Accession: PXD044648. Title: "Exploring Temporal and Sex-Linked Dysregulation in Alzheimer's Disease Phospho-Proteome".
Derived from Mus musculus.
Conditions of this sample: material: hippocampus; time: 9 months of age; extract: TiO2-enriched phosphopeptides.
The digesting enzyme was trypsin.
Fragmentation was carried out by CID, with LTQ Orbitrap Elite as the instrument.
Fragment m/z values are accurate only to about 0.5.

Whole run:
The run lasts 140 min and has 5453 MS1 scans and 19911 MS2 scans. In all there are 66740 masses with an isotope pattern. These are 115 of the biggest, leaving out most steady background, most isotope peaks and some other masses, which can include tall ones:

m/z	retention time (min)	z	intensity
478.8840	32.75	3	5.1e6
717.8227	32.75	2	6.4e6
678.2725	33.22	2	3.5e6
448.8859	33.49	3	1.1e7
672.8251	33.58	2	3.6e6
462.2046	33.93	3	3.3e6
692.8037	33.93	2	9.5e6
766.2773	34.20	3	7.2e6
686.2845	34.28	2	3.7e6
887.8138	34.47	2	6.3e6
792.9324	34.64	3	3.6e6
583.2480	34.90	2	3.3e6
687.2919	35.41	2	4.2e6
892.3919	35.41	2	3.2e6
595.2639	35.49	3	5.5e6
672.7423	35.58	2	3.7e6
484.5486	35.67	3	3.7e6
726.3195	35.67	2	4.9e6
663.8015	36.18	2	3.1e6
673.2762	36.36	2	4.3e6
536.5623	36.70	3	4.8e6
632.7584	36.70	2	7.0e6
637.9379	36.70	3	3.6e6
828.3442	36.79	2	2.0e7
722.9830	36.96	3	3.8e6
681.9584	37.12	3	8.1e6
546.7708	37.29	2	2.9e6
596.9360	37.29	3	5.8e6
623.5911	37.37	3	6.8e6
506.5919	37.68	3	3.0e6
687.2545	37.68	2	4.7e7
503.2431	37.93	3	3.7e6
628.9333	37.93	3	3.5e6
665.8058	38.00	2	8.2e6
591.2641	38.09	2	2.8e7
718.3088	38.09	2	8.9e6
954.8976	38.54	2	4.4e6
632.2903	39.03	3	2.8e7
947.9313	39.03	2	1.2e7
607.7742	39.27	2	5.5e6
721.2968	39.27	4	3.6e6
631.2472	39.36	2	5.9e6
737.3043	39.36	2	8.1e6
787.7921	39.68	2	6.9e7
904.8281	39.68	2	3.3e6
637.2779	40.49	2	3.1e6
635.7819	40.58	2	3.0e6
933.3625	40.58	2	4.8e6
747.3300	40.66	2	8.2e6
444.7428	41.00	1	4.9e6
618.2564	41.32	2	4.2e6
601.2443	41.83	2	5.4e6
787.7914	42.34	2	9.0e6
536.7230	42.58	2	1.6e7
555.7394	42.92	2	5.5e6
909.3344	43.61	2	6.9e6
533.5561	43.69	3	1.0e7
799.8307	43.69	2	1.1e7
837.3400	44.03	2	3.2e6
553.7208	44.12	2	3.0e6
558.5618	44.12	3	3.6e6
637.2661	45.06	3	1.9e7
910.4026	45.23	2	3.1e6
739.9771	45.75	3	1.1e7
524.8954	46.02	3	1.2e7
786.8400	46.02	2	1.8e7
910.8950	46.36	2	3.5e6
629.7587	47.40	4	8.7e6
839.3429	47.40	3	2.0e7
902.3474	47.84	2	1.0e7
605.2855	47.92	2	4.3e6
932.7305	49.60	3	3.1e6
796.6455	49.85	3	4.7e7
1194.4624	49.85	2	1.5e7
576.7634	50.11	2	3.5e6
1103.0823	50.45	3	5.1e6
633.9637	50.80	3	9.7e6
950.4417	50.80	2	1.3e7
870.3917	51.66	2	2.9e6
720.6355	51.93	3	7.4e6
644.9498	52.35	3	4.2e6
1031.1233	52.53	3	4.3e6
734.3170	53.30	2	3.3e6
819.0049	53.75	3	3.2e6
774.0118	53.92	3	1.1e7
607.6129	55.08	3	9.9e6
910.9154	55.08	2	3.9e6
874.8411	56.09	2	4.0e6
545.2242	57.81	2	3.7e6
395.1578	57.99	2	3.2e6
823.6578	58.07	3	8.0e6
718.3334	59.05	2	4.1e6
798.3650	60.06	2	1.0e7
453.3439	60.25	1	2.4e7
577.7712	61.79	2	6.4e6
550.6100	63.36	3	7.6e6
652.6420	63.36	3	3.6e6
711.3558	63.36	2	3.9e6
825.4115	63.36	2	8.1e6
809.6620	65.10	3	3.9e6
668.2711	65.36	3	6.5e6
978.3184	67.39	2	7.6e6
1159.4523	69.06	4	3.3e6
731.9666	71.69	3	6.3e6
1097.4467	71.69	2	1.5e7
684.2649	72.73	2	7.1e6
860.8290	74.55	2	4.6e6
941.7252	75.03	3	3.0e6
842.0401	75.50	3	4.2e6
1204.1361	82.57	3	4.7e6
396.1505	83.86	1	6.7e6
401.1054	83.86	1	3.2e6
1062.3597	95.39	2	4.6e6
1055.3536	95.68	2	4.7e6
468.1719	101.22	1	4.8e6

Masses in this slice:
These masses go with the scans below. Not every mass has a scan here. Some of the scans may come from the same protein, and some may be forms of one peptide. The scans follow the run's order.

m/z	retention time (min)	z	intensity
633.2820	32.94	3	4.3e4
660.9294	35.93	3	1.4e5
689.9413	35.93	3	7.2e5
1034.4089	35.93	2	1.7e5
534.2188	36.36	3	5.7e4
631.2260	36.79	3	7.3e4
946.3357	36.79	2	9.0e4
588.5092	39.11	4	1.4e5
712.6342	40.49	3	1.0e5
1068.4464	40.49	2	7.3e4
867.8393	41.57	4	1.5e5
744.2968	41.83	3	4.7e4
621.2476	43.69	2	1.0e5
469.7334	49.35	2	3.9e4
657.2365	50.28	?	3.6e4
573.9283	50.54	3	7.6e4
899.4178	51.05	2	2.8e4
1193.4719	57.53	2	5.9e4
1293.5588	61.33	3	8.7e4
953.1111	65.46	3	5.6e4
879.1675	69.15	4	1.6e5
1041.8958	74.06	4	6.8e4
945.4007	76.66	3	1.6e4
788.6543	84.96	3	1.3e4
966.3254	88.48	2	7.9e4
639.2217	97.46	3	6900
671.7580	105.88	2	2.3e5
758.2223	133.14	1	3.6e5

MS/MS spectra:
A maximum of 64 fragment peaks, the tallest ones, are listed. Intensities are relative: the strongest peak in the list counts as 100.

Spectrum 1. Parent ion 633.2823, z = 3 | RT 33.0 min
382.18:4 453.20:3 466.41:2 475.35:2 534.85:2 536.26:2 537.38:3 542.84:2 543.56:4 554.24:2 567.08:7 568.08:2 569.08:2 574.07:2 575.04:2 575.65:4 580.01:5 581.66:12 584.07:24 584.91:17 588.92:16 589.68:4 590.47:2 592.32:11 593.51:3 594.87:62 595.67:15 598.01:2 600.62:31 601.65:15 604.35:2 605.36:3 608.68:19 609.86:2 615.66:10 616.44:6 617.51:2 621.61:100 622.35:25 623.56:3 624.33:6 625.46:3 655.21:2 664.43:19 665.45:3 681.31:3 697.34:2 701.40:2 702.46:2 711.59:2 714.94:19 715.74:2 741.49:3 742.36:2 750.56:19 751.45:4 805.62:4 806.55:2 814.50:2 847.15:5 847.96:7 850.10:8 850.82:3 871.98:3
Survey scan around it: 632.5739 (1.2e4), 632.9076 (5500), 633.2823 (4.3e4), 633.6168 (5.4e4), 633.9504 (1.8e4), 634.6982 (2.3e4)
Fragment ions:
600.62 → parent-H3PO4+++
584.07 → y6
750.56 → y15++
608.68 → b13-H3PO4++
664.43 → y13++
714.94 → b8 or y14++
592.32 → y11++
850.10 → y17++
847.96 → y8
Possible sequences:
#1 QAAQATGSPHTS[Phospho]PTHGGGR, medium, 75%
#2 QAAQATGSPHT[Phospho]SPTHGGGR, very low, 10%
#3 QAAQATGS[Phospho]PHTSPTHGGGR, very low, 10%
The fragments leave the site open.
From: Dystrobrevin (Dtnb, G3UXK0)

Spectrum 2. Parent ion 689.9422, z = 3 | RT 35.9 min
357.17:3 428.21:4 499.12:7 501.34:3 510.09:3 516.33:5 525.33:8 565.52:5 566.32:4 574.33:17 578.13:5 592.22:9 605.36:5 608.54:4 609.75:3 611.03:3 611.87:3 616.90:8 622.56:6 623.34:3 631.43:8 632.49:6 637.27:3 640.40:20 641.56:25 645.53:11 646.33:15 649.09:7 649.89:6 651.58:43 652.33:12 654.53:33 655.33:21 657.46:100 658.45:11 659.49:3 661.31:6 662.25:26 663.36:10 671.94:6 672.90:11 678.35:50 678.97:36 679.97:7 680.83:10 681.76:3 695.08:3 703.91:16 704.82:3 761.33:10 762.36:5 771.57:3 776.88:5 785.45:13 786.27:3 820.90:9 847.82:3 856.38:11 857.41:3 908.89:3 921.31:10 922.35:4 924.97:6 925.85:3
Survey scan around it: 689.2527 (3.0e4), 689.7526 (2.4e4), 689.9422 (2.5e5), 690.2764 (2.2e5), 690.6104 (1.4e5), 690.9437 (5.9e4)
Fragment ions:
657.46 → parent-H3PO4+++
654.53 → b10++
662.25 → y6
574.33 → b9++
703.91 → b11++
785.45 → b12++
856.38 → b14++
663.36 → y6 isotope
921.31 → y8
761.33 → y7
820.90 → b13++
616.90 → y11-H3PO4++ or b15+++
499.12 → y5
605.36 → b10-H3PO4++
762.36 → y7 isotope
922.35 → y8 isotope
428.21 → y4
908.89 → y15++
357.17 → y3
Possible sequences:
#1 NHRESNS[Phospho]NQC[Carbamidomethyl]VYAAHNS, fairly high, 90%
#2 NHRES[Phospho]NSNQC[Carbamidomethyl]VYAAHNS, very low, 5%
The fragments leave the site open.
From: Excitatory amino acid transporter 2 (Slc1a2, P43006)

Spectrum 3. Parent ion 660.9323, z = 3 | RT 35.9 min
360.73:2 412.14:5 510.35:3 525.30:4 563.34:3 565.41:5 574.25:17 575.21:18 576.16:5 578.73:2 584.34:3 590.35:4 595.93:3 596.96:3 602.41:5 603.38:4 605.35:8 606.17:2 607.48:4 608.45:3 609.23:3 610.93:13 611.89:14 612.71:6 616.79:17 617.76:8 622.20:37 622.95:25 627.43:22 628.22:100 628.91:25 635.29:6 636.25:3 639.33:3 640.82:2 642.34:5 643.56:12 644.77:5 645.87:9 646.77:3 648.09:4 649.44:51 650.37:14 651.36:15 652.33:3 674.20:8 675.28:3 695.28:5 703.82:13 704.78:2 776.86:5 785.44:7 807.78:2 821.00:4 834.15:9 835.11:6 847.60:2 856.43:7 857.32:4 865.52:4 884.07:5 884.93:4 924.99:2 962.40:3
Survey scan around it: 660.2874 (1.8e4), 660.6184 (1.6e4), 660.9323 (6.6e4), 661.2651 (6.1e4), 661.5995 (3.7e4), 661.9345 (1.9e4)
Relative to scan 2, the neutral mass is about 87.03 Da lighter. The two peak together, so the shorter may have broken off the longer in the ion source. Recurring here: that scan's b9++ and b11++. Moved by the same mass: that scan's y5 to 412.14 (y4 here), y6 to 575.21 (y5 here), y7 to 674.20 (y6 here), y8 to 834.15 (y7 here).
Fragment ions:
628.22 → parent-H3PO4+++
622.20 → y10++
575.21 → y5
574.25 → b9++
703.82 → b11++
834.15 → y7
605.35 → b10-H3PO4++
674.20 → y6
835.11 → y7 isotope
412.14 → y4
576.16 → y5 isotope
525.30 → b9-H3PO4++
675.28 → y6 isotope
962.40 → y8
Possible sequences:
#1 NHRESNS[Phospho]NQC[Carbamidomethyl]VYAAHN, low, 60%
#2 NHRES[Phospho]NSNQC[Carbamidomethyl]VYAAHN, very low, 35%
The fragments leave the site open.
From: Excitatory amino acid transporter 2 (Slc1a2, P43006)

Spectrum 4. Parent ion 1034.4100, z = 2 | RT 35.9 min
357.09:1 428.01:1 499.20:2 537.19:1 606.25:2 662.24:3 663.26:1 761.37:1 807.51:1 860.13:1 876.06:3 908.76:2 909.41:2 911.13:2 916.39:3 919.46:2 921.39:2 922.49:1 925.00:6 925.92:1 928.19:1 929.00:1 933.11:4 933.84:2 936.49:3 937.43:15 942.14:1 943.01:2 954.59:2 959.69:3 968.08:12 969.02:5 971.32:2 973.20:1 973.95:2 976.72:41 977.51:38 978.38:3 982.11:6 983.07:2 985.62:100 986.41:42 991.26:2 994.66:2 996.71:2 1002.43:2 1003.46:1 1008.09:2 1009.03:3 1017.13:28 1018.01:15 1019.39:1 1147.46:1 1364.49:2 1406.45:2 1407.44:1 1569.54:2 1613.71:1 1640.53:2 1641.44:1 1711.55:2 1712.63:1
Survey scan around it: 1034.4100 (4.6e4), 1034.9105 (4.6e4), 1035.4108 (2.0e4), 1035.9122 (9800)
Fragment ions:
985.62 → parent-H3PO4++
968.08 → y16-H2O++
925.00 → b15++
982.11 → b16++
933.11 → b16-H3PO4++
662.24 → y6
876.06 → b15-H3PO4++
1002.43 → b8-NH3
1406.45 → b11
1364.49 → y12
606.25 → b5-H3PO4
499.20 → y5
1407.44 → b11 isotope
1003.46 → b8-NH3 isotope
663.26 → y6 isotope
1613.71 → b14-H3PO4
Possible sequences:
#1 NHRES[Phospho]NSNQC[Carbamidomethyl]VYAAHNS, fairly high, 85%
#2 NHRESNS[Phospho]NQC[Carbamidomethyl]VYAAHNS, very low, 15%
The fragments leave the site open.
From: Excitatory amino acid transporter 2 (Slc1a2, P43006)

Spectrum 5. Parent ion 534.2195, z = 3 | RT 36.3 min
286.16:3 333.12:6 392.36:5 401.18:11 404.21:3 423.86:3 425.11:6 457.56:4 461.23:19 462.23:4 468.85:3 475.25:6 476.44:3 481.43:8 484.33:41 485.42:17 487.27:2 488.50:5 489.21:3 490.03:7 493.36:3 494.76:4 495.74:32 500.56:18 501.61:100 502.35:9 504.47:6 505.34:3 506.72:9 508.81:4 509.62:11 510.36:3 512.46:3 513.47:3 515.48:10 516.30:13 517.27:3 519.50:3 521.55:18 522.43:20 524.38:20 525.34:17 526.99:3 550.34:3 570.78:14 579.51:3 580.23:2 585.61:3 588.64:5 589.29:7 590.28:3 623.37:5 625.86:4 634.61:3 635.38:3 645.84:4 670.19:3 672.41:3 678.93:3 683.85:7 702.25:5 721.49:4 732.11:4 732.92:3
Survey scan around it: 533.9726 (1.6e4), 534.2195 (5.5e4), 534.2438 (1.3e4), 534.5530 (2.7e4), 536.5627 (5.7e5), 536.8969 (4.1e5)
Fragment ions:
501.61 → parent-H3PO4+++
461.23 → y5
570.78 → b9++
401.18 → y8++
506.72 → b8++
589.29 → y6
425.11 → b3
333.12 → y3
702.25 → b6-H3PO4
462.23 → y5 isotope
590.28 → y6 isotope
550.34 → b10-H3PO4++
404.21 → y4
Possible sequences:
#1 KES[Phospho]PPT[Phospho]PDQGAASR, high, 99%
From: Serine/threonine-protein kinase PAK 5 (Pak5, Q8C015)

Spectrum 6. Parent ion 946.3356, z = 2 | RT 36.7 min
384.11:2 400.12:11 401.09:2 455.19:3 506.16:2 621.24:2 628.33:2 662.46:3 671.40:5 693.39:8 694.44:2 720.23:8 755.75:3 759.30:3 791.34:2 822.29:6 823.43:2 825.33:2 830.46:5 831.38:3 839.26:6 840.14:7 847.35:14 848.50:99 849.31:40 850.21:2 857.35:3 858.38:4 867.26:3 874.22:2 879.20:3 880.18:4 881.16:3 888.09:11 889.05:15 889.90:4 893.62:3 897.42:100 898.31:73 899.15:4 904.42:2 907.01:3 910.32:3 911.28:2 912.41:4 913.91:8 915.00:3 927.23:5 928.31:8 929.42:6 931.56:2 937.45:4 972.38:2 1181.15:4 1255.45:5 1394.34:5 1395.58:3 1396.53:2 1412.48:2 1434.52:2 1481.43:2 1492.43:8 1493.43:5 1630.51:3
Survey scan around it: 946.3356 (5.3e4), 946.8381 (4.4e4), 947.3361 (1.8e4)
Fragment ions:
897.42 → parent-H3PO4++
400.12 → b3
1492.43 → y12
693.39 → b6
822.29 → b7
1493.43 → y12 isotope
1394.34 → y12-H3PO4
1181.15 → y9-H2O
857.35 → y7-H3PO4
1630.51 → b13
823.43 → b7 isotope
621.24 → y5
972.38 → y8-H3PO4
694.44 → b6 isotope
506.16 → y4
401.09 → b3 isotope
Possible sequences:
#1 RENPPVEDS[Phospho]S[Phospho]DEDDK, high, 99%
From: Dolichyl-diphosphooligosaccharide--protein glycosyltransferase subunit STT3B (Stt3b, Q3TDQ1)

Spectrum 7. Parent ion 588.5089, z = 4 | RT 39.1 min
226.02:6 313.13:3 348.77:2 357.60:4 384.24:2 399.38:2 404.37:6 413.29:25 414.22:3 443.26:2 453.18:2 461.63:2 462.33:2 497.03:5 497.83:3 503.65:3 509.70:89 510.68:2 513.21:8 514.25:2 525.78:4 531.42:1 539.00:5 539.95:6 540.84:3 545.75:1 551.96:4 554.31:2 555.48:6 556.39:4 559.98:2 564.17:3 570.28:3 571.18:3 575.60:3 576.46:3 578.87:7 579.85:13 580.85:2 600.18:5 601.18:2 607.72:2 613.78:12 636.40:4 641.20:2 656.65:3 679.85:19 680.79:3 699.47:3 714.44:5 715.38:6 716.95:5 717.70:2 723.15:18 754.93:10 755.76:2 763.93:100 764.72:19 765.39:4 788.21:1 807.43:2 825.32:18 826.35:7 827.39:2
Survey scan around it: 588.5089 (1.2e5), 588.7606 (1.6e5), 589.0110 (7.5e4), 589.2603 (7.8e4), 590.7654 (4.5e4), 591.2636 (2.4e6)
Fragment ions:
763.93 → y14++
509.70 → y14+++
413.29 → b9++
679.85 → y12++
825.32 → b9
723.15 → y21+++
613.78 → y17+++
754.93 → y14-H2O++
513.21 → b6
826.35 → b9 isotope
600.18 → b7
636.40 → y11++
313.13 → b4
384.24 → b5
601.18 → b7 isotope
514.25 → b6 isotope
Possible sequences:
#1 LAAGAESPQPASGNS[Phospho]PSEDDRSK, low, 55%
#2 LAAGAESPQPASGNSPSEDDRS[Phospho]K, very low, 30%
#3 LAAGAESPQPASGNSPS[Phospho]EDDRSK, very low, 5%
The fragments leave the site open.
From: Protein kinase C epsilon type (Prkce, P16054)

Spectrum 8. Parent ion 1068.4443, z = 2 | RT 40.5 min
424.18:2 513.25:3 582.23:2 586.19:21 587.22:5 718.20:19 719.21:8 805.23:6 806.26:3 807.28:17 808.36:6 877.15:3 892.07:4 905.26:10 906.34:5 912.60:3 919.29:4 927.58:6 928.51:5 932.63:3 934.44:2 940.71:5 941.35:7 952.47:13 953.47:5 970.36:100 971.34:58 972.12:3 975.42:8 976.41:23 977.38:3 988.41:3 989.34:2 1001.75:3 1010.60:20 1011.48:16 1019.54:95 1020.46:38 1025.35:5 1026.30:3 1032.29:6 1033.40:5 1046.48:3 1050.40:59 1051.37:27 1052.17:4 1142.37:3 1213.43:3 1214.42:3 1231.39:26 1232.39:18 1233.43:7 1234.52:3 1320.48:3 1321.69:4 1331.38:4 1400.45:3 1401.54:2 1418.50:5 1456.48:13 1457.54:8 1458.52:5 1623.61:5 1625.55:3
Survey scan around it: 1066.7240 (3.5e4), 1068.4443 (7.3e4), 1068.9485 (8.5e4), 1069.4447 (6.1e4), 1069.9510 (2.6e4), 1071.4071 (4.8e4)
Fragment ions:
1019.54 → parent-H3PO4++
1231.39 → y12
976.41 → y9 or y19++
718.20 → y6
1232.39 → y12 isotope
807.28 → b9-H3PO4
1456.48 → y14
905.26 → b9
719.21 → y6 isotope
1457.54 → y14 isotope
975.42 → b11-H3PO4
805.23 → y7
808.36 → b9-H3PO4 isotope
1623.61 → y15
906.34 → b9 isotope
1418.50 → b15
1331.38 → b14
919.29 → y8
513.25 → b6
1400.45 → b15-H2O
1213.43 → y12-H2O
806.26 → y7 isotope
1142.37 → b12-H2O
1320.48 → b15-H3PO4
582.23 → b7-H3PO4
Possible sequences:
#1 LAAGAES[Phospho]PQPASGNSPSEDDR, high, 99%
From: Protein kinase C epsilon type (Prkce, P16054)

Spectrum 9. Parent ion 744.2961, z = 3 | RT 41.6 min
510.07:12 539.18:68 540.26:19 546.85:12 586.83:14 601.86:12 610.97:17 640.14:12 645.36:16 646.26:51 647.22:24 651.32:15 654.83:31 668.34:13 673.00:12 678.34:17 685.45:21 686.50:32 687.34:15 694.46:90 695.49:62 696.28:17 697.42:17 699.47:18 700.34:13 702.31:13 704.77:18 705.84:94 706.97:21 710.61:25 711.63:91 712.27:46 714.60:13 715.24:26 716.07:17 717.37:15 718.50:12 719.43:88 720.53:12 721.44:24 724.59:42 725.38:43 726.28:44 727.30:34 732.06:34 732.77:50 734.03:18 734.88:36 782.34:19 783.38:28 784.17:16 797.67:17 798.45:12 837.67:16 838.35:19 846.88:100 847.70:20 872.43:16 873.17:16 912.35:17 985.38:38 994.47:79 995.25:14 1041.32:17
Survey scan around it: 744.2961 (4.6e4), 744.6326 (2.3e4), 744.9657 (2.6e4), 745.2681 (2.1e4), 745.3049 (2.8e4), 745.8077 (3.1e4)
Fragment ions:
846.88 → b16++
711.63 → parent-H3PO4+++
994.47 → y18++ or b19++
539.18 → y5
724.59 → b14++
783.38 → y7
782.34 → b15++
540.26 → y5 isotope
1041.32 → y9
912.35 → y8
651.32 → y6-NH3 or b13-H2O++
668.34 → y6
640.14 → b7
546.85 → b12-H3PO4++
Possible sequences:
#1 DGAHSGDPNS[Phospho]ATEEDEPPTPK, low, 50%
#2 DGAHSGDPNSAT[Phospho]EEDEPPTPK, very low, 25%
#3 DGAHS[Phospho]GDPNSATEEDEPPTPK, very low, 15%
The fragments leave the site open.
From: TBC1 domain family member 9B (Tbc1d9b, Q5SVR0)

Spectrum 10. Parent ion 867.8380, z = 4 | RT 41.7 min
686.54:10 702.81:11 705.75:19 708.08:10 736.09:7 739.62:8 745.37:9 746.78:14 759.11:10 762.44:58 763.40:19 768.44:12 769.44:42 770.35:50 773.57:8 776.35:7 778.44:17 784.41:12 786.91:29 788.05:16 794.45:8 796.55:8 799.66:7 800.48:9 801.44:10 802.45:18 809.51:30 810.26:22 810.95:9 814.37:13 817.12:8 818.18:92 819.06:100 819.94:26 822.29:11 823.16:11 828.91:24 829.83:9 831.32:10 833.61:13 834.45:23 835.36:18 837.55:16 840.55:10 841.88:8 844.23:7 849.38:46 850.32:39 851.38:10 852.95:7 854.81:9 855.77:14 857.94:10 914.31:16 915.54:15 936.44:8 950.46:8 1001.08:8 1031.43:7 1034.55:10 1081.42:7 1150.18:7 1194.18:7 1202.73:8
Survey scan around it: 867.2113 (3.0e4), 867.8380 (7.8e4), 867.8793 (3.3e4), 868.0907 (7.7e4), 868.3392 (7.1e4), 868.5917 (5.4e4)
Fragment ions:
914.31 → b7
1202.73 → b19++
Possible sequences:
#1 [Gln->pyro-Glu]-QQEC[Carbamidomethyl]QQESQQEC[Carbamidomethyl]QQESQQESQQESQQGSS, low, 60%
From: Protein S100-A16 (S100a16, Q9D708), if the peptide is right

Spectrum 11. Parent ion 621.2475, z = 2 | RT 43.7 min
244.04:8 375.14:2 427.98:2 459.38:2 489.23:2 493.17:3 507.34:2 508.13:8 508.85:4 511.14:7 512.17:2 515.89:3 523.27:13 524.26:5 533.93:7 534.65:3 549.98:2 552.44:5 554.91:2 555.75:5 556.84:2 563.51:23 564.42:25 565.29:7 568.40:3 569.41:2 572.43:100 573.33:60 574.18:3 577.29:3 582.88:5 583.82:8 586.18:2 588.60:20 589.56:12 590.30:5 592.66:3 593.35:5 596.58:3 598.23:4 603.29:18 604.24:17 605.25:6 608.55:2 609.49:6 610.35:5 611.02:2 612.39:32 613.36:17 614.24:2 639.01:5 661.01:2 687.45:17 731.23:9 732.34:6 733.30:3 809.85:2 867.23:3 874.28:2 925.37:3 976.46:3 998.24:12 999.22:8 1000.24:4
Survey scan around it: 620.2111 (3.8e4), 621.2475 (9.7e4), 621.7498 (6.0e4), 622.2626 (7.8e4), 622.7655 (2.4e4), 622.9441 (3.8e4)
Fragment ions:
572.43 → parent-H3PO4++
612.39 → parent-H2O++
603.29 → y5
998.24 → b9
731.23 → y7
999.22 → b9 isotope
244.04 → y2
511.14 → b4
639.01 → b6
493.17 → b4-H2O
867.23 → b8
586.18 → y5-NH3
549.98 → b5-H2O
512.17 → b4 isotope
489.23 → y4
375.14 → y3
Possible sequences:
#1 [Acetyl]-AS[Phospho]TEGANNMPK, medium, 70%
#2 [Acetyl]-AST[Phospho]EGANNMPK, very low, 30%
The fragments leave the site open.
From: Excitatory amino acid transporter 2 (Slc1a2, P43006)

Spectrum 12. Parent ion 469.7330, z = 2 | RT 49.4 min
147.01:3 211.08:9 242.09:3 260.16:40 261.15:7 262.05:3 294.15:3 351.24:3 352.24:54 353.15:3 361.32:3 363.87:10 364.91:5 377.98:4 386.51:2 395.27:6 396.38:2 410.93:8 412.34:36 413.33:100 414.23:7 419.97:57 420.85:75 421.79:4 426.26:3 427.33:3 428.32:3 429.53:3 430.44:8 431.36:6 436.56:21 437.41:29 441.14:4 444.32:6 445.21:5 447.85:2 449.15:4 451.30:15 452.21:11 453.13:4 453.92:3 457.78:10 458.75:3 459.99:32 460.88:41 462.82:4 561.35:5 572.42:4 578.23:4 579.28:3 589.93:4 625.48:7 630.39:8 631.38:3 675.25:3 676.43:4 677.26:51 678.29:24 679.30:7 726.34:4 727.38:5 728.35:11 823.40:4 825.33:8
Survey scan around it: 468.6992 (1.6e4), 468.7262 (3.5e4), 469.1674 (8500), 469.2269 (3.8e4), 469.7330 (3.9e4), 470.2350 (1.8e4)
Fragment ions:
413.33 → y7++
420.85 → parent-H3PO4++
460.88 → parent-H2O++
260.16 → y2
728.35 → y6
211.08 → b2
630.39 → y6-H3PO4
825.33 → y7
727.38 → y7-H3PO4
561.35 → y5
578.23 → b5
449.15 → b4
377.98 → b3
631.38 → y6-H3PO4 isotope
147.01 → y1
351.24 → b4-H3PO4
361.32 → y3
Possible sequences:
#1 LPS[Phospho]AETLK, high, 99%
From: Transmembrane protein 94 (Tmem94, Q7TSH8)

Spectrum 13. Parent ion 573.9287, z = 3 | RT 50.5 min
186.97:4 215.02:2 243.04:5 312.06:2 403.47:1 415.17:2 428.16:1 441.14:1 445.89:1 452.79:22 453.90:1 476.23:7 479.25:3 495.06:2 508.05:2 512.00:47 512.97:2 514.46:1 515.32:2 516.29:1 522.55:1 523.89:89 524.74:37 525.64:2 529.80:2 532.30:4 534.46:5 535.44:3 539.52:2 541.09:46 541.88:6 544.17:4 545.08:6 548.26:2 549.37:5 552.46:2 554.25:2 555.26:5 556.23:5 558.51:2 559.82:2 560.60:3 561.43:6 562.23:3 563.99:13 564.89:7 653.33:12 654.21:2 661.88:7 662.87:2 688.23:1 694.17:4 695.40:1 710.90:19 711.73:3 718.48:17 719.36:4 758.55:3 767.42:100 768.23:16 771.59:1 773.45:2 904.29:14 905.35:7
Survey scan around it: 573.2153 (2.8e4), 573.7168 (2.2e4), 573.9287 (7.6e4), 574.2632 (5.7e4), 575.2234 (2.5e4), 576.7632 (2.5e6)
Fragment ions:
767.42 → y12++
512.00 → y12+++
541.09 → parent-H3PO4+++
452.79 → b8-H2O++
710.90 → y11++
718.48 → y12-H3PO4++
904.29 → b8-H2O
653.33 → y10++
905.35 → b8-H2O isotope
661.88 → y11-H3PO4++
186.97 → b2
Possible sequences:
#1 SVLDS[Phospho]PSRLDEEHR, low, 60%
#2 SVLDSPS[Phospho]RLDEEHR, low, 40%
The fragments leave the site open.
From: Dystrobrevin (Dtnb, G3UXK0)

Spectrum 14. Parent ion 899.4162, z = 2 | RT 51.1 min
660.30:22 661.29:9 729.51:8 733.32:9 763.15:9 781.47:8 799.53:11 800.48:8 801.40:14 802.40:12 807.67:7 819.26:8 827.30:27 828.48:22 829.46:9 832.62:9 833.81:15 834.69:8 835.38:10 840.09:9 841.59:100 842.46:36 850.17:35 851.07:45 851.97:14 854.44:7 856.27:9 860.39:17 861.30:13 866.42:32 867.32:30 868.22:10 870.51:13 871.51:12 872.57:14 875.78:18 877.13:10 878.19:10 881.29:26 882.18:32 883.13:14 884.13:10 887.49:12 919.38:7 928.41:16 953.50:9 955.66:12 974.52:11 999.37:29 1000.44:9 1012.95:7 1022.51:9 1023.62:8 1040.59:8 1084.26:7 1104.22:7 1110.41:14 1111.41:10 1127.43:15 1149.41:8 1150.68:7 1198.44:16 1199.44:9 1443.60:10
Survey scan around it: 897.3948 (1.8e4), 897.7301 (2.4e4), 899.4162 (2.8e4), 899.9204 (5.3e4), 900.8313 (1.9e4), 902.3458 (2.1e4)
Fragment ions:
850.17 → parent-H3PO4++
999.37 → y9
827.30 → y7
660.30 → y6
928.41 → y8
1198.44 → y11
1127.43 → y10
870.51 → b10
799.53 → b9
1443.60 → y14
953.50 → b11-H2O
1199.44 → y11 isotope
661.29 → y6 isotope
1000.44 → y9 isotope
781.47 → b9-H2O
1040.59 → b12-H3PO4
729.51 → y7-H3PO4
807.67 → y16++
Possible sequences:
#1 IAGISSAAQATS[Phospho]PTDEAK, fairly high, 95%
From: Catenin alpha-2 (Ctnna2, Q61301)

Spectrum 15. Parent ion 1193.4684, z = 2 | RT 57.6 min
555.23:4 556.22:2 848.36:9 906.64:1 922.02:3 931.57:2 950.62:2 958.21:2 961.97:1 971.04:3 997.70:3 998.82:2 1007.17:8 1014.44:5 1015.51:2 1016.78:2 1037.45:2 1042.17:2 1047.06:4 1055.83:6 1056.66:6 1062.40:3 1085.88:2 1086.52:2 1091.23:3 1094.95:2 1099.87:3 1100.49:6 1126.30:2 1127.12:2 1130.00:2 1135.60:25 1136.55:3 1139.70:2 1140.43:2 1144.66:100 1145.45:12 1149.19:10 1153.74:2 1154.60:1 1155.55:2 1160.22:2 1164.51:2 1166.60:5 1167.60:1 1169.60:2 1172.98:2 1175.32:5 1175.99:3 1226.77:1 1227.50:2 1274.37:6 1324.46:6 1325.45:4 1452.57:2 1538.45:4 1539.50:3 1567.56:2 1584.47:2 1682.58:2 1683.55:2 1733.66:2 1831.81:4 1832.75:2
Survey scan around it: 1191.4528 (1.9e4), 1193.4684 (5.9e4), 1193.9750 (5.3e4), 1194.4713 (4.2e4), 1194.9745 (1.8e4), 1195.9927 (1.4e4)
Fragment ions: -
Possible sequences: unknown

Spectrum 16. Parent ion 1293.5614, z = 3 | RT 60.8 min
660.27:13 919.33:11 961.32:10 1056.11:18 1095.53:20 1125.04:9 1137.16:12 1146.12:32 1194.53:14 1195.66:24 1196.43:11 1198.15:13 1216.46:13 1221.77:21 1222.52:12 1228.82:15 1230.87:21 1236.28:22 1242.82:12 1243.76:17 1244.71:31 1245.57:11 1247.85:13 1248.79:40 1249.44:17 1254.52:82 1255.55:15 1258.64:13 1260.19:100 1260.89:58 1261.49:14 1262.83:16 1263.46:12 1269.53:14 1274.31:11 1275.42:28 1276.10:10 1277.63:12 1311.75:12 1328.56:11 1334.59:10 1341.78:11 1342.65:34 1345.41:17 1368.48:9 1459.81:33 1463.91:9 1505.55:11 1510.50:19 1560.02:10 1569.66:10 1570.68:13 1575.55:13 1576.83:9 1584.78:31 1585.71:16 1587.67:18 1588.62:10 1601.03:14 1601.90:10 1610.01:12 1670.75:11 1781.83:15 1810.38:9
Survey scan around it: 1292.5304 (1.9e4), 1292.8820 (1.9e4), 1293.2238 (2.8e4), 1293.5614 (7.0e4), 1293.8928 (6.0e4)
Fragment ions:
1260.19 → parent-H3PO4+++
1459.81 → y29++
1146.12 → y22++
1195.66 → y23++
1095.53 → y21++
1510.50 → y30++
1587.67 → b18
1269.53 → y13-H3PO4
660.27 → y6
1610.01 → b34++
1670.75 → b19-H2O
1341.78 → b30-H3PO4++
1276.10 → y26-H3PO4++
1569.66 → b18-H2O
1588.62 → b18 isotope
Possible sequences:
#1 SATPATDGSATPATDGSVTPATDGSIT[Phospho]PATDGS[Phospho]VTPATDR at M+1, very low, 25%
#2 SATPATDGSATPATDGSVTPATDGS[Phospho]ITPATDGS[Phospho]VTPATDR at M+1, very low, 15%
The fragments leave the site open.
From: CaM kinase-like vesicle-associated protein (Camkv, Q3UHL1), if the peptide is right

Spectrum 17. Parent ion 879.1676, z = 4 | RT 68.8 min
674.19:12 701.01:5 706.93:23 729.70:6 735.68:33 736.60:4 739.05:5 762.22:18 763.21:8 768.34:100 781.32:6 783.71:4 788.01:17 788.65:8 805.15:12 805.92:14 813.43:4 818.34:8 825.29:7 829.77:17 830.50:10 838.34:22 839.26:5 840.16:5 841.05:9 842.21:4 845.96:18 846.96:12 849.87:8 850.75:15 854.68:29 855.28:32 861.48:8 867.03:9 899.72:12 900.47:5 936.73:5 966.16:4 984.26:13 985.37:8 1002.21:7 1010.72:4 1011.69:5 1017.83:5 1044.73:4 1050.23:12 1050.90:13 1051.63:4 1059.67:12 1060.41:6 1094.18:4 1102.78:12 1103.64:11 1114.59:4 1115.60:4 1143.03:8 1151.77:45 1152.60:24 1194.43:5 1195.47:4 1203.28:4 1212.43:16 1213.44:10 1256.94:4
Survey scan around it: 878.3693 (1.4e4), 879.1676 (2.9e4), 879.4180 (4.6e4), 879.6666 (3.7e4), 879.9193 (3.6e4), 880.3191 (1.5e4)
Fragment ions: -
Possible sequences: unknown

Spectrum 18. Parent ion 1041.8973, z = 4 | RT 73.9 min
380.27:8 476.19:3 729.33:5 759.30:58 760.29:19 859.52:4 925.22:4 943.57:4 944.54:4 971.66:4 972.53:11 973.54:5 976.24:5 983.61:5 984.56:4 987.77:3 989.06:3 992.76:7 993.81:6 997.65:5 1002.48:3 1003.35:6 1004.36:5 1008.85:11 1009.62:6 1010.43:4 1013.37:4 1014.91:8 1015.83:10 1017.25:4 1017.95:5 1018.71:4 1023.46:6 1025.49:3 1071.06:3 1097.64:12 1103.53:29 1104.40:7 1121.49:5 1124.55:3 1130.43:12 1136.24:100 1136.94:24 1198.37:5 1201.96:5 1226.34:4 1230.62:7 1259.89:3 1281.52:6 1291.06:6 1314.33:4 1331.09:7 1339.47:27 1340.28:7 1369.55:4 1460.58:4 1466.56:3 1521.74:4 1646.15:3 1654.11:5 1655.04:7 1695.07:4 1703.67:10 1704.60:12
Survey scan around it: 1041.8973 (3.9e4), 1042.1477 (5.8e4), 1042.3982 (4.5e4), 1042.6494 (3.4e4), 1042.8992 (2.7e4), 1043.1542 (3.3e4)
Fragment ions:
759.30 → y7
1103.53 → y10
1339.47 → b22++
760.29 → y7 isotope
972.53 → y9
1703.67 → b29++
380.27 → y7++
1104.40 → y10 isotope
973.54 → y9 isotope
1654.11 → b28++
1013.37 → b8-H2O
476.19 → y4
Possible sequences:
#1 EETEYEYSGS[Phospho]EEEDDS[Phospho]HGEEGEPSSIMNVPGESTLR, very low, 15%
#2 EETEYEYS[Phospho]GS[Phospho]EEEDDSHGEEGEPSSIMNVPGESTLR, very low, 15%
#3 EETEYEYS[Phospho]GSEEEDDS[Phospho]HGEEGEPSSIMNVPGESTLR, very low, 10%
#4 EETEYEYSGSEEEDDSHGEEGEPS[Phospho]S[Phospho]IMNVPGESTLR, very low, 5%
The fragments leave the site open.
From: Misshapen-like kinase 1 (Mink1, Q9JM52), if the peptide is right

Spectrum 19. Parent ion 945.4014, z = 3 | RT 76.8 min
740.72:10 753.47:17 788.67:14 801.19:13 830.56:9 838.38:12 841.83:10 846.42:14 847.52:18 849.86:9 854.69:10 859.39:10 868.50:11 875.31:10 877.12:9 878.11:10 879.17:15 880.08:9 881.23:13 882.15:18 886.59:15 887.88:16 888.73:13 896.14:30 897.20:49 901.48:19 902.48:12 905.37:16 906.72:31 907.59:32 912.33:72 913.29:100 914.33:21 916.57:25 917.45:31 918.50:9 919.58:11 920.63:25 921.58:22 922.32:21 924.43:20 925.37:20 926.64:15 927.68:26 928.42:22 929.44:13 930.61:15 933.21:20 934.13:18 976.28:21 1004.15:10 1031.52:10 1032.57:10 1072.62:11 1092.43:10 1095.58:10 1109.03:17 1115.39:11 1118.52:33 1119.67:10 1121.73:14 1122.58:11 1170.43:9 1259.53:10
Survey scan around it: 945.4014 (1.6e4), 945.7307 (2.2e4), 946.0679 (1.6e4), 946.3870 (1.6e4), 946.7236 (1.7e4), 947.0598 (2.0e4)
Fragment ions:
1118.52 → y11
916.57 → y9
882.15 → y18++
753.47 → y15++ or b15-H3PO4++
1109.03 → y22++
846.42 → y17++
1119.67 → y11 isotope
1031.52 → y10
Possible sequences:
#1 EEDMLS[Phospho]GTEADAGC[Carbamidomethyl]GLSDPNLTLSSGK, medium, 75%
#2 EEDMLSGT[Phospho]EADAGC[Carbamidomethyl]GLSDPNLTLSSGK, very low, 10%
The fragments leave the site open.
From: Leucine-rich repeat-containing protein 47 (Lrrc47, Q505F5)

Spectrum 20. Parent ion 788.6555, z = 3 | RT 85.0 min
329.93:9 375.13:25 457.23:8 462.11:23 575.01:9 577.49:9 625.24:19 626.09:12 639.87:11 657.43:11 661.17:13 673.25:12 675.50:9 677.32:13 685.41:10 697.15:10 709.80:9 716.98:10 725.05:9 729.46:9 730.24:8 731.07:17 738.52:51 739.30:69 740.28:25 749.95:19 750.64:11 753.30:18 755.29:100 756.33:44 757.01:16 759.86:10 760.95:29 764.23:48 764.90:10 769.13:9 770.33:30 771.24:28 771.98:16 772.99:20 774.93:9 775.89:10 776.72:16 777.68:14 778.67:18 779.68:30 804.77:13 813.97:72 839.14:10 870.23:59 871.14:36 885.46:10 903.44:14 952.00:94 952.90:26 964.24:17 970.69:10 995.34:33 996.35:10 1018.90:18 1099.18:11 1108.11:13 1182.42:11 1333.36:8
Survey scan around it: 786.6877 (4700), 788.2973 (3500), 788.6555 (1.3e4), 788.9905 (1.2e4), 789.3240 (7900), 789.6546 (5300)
Fragment ions:
952.00 → b16++
813.97 → b14++
870.23 → b15++
738.52 → y6
764.23 → b13++
995.34 → b17++
375.13 → y3
462.11 → y4
625.24 → y5
1108.11 → b19++
1182.42 → b10 or y10
Possible sequences:
#1 LENEGS[Phospho]DEDIETDVLYSPQM, fairly high, 85%
From: Protein O-GlcNAcase (Oga, Q9EQQ9)

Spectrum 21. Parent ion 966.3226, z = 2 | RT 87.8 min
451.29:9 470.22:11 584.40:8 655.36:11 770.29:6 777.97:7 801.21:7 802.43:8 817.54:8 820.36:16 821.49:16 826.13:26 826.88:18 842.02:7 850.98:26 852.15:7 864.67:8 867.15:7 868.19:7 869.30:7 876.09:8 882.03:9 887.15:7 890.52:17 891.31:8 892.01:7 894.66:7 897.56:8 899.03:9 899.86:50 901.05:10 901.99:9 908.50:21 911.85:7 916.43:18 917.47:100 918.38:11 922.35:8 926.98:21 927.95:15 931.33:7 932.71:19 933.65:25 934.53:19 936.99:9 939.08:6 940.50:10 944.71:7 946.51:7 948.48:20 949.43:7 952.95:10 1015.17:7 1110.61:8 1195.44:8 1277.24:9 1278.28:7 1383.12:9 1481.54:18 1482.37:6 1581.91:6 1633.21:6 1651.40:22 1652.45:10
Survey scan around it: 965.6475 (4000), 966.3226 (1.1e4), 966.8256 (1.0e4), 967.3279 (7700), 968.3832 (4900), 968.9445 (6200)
Fragment ions:
1651.40 → b14
1481.54 → b12
655.36 → y6
1652.45 → b14 isotope
1277.24 → b10
451.29 → y4
802.43 → y7
1278.28 → b10 isotope
1015.17 → b8
1482.37 → b12 isotope
Possible sequences:
#1 EESEES[Phospho]EDDM[Oxidation]GFGLFD, low, 55%
#2 EES[Phospho]EESEDDM[Oxidation]GFGLFD, very low, 35%
The fragments leave the site open.
From: Large ribosomal subunit protein P1 (Rplp1, P47955)

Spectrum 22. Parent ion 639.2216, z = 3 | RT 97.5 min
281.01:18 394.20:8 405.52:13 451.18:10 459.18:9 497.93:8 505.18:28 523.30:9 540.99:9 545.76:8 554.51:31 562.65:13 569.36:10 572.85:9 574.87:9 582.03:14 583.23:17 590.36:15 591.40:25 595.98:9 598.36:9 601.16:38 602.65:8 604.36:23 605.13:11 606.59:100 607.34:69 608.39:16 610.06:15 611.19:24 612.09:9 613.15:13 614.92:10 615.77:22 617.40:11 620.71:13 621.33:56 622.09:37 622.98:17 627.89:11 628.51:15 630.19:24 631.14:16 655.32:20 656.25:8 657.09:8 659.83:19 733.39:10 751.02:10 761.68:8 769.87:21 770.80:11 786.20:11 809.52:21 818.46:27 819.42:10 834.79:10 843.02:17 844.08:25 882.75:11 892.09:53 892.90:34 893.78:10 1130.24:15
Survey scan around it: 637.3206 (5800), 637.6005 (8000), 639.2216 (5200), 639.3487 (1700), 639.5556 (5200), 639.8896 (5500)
Fragment ions:
606.59 → parent-H3PO4+++
892.09 → b15++
818.46 → b14++
604.36 → b5
655.32 → y6
659.83 → b11++
281.01 → y2
843.02 → b15-H3PO4++
1130.24 → b9
786.20 → y7
451.18 → y4
733.39 → b12++
598.36 → y5
459.18 → b8-H3PO4++
761.68 → b13++
656.25 → y6 isotope
394.20 → y3
Possible sequences:
#1 EESEES[Phospho]EDDMGFGLFD, low, 50%
#2 EESEES[Phospho]DEDMGFGLFD, very low, 35%
Different peptides fit this precursor.
From: Large ribosomal subunit protein P1 (Rplp1, P47955), if the peptide is right

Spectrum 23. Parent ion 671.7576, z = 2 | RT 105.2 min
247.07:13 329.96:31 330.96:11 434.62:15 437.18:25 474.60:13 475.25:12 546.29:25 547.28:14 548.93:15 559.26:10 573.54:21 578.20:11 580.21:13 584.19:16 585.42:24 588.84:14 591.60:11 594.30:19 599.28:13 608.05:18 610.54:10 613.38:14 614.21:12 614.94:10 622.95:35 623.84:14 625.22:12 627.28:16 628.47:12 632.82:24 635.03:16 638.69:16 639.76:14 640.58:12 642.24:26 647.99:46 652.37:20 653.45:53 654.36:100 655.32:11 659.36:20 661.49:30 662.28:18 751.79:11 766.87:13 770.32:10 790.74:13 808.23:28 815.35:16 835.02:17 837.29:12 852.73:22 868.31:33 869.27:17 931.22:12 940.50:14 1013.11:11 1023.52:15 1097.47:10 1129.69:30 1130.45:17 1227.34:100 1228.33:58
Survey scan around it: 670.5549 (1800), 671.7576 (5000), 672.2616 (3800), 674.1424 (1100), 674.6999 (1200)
Fragment ions:
1227.34 → b10
1228.33 → b10 isotope
622.95 → parent-H3PO4++
868.31 → b7
661.49 → y6
808.23 → y7
437.18 → b4-H3PO4
869.27 → b7 isotope
584.19 → b5-H3PO4
247.07 → y2
475.25 → y4
770.32 → b7-H3PO4
Possible sequences:
#1 GFS[Phospho]YFGEDLMP, high, 98%
From: Protein kinase C epsilon type (Prkce, P16054)

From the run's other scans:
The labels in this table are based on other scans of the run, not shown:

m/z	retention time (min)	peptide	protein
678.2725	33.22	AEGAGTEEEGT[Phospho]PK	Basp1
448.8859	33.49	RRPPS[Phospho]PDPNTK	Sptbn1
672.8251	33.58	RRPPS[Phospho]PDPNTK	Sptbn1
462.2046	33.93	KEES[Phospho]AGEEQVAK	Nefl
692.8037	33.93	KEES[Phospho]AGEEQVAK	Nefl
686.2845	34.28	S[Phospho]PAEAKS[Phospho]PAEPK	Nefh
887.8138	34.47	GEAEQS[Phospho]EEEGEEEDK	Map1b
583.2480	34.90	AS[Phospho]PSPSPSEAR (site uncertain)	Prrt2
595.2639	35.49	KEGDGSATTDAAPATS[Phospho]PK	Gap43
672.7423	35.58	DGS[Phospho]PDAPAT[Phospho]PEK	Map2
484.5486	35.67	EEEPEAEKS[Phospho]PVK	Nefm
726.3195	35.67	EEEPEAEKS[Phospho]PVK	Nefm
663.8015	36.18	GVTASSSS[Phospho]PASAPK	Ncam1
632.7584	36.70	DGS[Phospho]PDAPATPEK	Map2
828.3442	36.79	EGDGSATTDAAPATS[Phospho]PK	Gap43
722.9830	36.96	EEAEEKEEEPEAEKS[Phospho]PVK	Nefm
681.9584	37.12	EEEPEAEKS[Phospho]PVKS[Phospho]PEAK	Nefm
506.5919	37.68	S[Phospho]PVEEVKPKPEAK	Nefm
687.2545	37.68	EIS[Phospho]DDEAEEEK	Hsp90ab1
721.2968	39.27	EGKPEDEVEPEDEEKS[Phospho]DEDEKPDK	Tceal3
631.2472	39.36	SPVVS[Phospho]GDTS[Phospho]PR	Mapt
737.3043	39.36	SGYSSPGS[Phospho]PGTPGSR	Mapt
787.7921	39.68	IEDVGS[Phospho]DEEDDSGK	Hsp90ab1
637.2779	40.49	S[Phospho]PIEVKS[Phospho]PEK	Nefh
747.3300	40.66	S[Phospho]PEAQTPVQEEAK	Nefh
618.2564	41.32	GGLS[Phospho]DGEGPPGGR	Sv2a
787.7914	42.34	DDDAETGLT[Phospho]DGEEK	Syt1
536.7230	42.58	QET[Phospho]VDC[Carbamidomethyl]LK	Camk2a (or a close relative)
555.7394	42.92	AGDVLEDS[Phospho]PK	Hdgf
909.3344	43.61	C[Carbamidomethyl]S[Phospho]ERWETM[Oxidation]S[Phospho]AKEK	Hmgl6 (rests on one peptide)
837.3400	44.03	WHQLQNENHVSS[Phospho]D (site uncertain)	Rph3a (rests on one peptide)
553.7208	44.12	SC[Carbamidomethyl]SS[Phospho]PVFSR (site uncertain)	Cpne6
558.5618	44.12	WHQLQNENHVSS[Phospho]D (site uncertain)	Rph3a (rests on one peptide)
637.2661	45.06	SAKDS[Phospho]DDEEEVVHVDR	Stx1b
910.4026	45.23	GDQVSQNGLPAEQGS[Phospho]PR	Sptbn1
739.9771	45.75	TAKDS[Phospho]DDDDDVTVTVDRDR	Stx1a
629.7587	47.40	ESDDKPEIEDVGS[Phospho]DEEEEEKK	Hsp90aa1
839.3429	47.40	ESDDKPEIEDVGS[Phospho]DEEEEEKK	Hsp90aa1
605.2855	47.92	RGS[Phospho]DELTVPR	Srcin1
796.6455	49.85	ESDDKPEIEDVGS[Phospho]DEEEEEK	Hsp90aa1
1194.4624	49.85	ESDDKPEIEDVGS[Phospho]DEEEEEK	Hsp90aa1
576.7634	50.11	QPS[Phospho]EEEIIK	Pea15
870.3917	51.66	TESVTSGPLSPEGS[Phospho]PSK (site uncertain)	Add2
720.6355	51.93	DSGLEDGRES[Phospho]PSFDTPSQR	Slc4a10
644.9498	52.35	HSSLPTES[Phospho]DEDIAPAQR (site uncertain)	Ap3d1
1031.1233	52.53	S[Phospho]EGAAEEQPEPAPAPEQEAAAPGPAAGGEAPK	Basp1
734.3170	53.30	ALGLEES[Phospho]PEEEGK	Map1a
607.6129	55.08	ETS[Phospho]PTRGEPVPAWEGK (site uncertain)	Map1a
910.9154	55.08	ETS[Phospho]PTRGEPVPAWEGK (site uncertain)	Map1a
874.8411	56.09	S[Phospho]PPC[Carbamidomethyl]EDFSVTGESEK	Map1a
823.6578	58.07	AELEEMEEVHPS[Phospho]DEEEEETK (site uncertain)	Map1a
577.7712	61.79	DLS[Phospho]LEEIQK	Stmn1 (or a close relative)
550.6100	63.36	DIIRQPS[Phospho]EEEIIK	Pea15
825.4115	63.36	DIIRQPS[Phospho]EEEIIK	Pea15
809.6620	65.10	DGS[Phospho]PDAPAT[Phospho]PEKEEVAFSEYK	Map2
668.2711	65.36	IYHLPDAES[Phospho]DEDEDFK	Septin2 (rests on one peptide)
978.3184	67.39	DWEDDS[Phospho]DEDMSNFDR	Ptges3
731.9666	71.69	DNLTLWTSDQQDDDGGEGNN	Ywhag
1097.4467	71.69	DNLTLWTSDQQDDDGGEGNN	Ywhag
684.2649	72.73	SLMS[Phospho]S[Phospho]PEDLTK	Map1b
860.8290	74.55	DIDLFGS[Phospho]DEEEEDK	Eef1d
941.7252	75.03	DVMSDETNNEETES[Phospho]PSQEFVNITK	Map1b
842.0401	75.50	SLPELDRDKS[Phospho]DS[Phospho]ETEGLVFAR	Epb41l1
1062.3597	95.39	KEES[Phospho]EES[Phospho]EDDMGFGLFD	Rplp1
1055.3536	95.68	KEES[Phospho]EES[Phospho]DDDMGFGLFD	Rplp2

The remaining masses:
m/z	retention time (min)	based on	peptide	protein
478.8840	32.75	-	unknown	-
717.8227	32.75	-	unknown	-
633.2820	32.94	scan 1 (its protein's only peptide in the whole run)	QAAQATGSPHTS[Phospho]PTHGGGR (site uncertain)	Dtnb (rests on one peptide)
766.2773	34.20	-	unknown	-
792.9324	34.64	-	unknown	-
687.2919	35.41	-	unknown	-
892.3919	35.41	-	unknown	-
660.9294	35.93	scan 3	NHRESNS[Phospho]NQC[Carbamidomethyl]VYAAHN (site uncertain)	Slc1a2
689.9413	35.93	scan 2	NHRESNS[Phospho]NQC[Carbamidomethyl]VYAAHNS (site uncertain)	Slc1a2
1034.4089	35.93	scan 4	NHRES[Phospho]NSNQC[Carbamidomethyl]VYAAHNS (site uncertain)	Slc1a2
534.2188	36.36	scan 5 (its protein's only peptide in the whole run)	KES[Phospho]PPT[Phospho]PDQGAASR	Pak5 (rests on one peptide)
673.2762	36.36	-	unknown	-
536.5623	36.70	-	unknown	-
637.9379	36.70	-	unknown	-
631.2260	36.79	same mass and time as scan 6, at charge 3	RENPPVEDS[Phospho]S[Phospho]DEDDK	Stt3b
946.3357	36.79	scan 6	RENPPVEDS[Phospho]S[Phospho]DEDDK	Stt3b
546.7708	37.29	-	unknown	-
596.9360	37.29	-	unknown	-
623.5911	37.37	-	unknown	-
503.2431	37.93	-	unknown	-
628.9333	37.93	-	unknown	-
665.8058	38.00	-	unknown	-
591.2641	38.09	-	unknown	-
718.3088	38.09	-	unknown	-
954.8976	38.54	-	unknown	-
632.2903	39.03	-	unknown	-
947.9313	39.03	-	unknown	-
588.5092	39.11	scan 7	LAAGAESPQPASGNS[Phospho]PSEDDRSK (site uncertain)	Prkce
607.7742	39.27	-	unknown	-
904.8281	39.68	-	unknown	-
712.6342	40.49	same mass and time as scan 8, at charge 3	LAAGAES[Phospho]PQPASGNSPSEDDR	Prkce
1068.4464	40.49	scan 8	LAAGAES[Phospho]PQPASGNSPSEDDR	Prkce
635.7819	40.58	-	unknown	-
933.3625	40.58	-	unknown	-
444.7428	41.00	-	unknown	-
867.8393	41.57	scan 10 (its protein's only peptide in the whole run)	[Gln->pyro-Glu]-QQEC[Carbamidomethyl]QQESQQEC[Carbamidomethyl]QQESQQESQQESQQGSS (uncertain)	S100a16, if the peptide is right (rests on one peptide)
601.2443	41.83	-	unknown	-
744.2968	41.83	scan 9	DGAHSGDPNS[Phospho]ATEEDEPPTPK (site uncertain)	Tbc1d9b
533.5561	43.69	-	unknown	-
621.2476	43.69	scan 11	[Acetyl]-AS[Phospho]TEGANNMPK (site uncertain)	Slc1a2
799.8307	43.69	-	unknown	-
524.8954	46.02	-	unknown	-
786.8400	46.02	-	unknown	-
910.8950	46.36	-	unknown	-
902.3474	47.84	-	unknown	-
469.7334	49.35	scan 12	LPS[Phospho]AETLK	Tmem94
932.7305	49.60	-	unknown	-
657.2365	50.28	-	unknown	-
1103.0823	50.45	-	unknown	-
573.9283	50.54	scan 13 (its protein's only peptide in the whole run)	SVLDS[Phospho]PSRLDEEHR (site uncertain)	Dtnb (rests on one peptide)
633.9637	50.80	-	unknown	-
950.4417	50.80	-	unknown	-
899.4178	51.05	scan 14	IAGISSAAQATS[Phospho]PTDEAK	Ctnna2
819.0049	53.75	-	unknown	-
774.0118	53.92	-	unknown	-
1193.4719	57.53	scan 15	unknown	-
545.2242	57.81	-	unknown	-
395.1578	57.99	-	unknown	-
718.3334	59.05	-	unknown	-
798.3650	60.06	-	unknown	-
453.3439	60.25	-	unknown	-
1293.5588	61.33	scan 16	SATPATDGSATPATDGSVTPATDGSIT[Phospho]PATDGS[Phospho]VTPATDR at M+1 (only a guess)	Camkv, if the peptide is right
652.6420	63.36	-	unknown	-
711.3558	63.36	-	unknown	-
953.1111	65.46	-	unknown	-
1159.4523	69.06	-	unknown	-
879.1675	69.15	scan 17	unknown	-
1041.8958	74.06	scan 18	EETEYEYSGS[Phospho]EEEDDS[Phospho]HGEEGEPSSIMNVPGESTLR (only a guess)	Mink1, if the peptide is right
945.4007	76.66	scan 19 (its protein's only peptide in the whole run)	EEDMLS[Phospho]GTEADAGC[Carbamidomethyl]GLSDPNLTLSSGK (site uncertain)	Lrrc47 (rests on one peptide)
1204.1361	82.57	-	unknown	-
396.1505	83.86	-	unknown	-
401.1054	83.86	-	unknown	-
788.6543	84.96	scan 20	LENEGS[Phospho]DEDIETDVLYSPQM	Oga
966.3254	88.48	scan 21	EESEES[Phospho]EDDM[Oxidation]GFGLFD (site uncertain)	Rplp1
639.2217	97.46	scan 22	EESEES[Phospho]EDDMGFGLFD (only a guess)	Rplp1, if the peptide is right
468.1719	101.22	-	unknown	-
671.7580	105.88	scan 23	GFS[Phospho]YFGEDLMP	Prkce
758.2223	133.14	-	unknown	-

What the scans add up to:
- Scans 1 and 13: 2 peptides of Dystrobrevin (Dtnb, G3UXK0). These scans cover residues 360-373 and 494-512 of its 566 residues.
- Scans 2, 3, 4 and 11: 3 peptides of Excitatory amino acid transporter 2 (Slc1a2, P43006). These scans cover residues 2-12 and 526-542 of its 572 residues.
- Scans 7, 8 and 23: 3 peptides of Protein kinase C epsilon type (Prkce, P16054). These scans cover residues 323-345 and 727-737 of its 737 residues.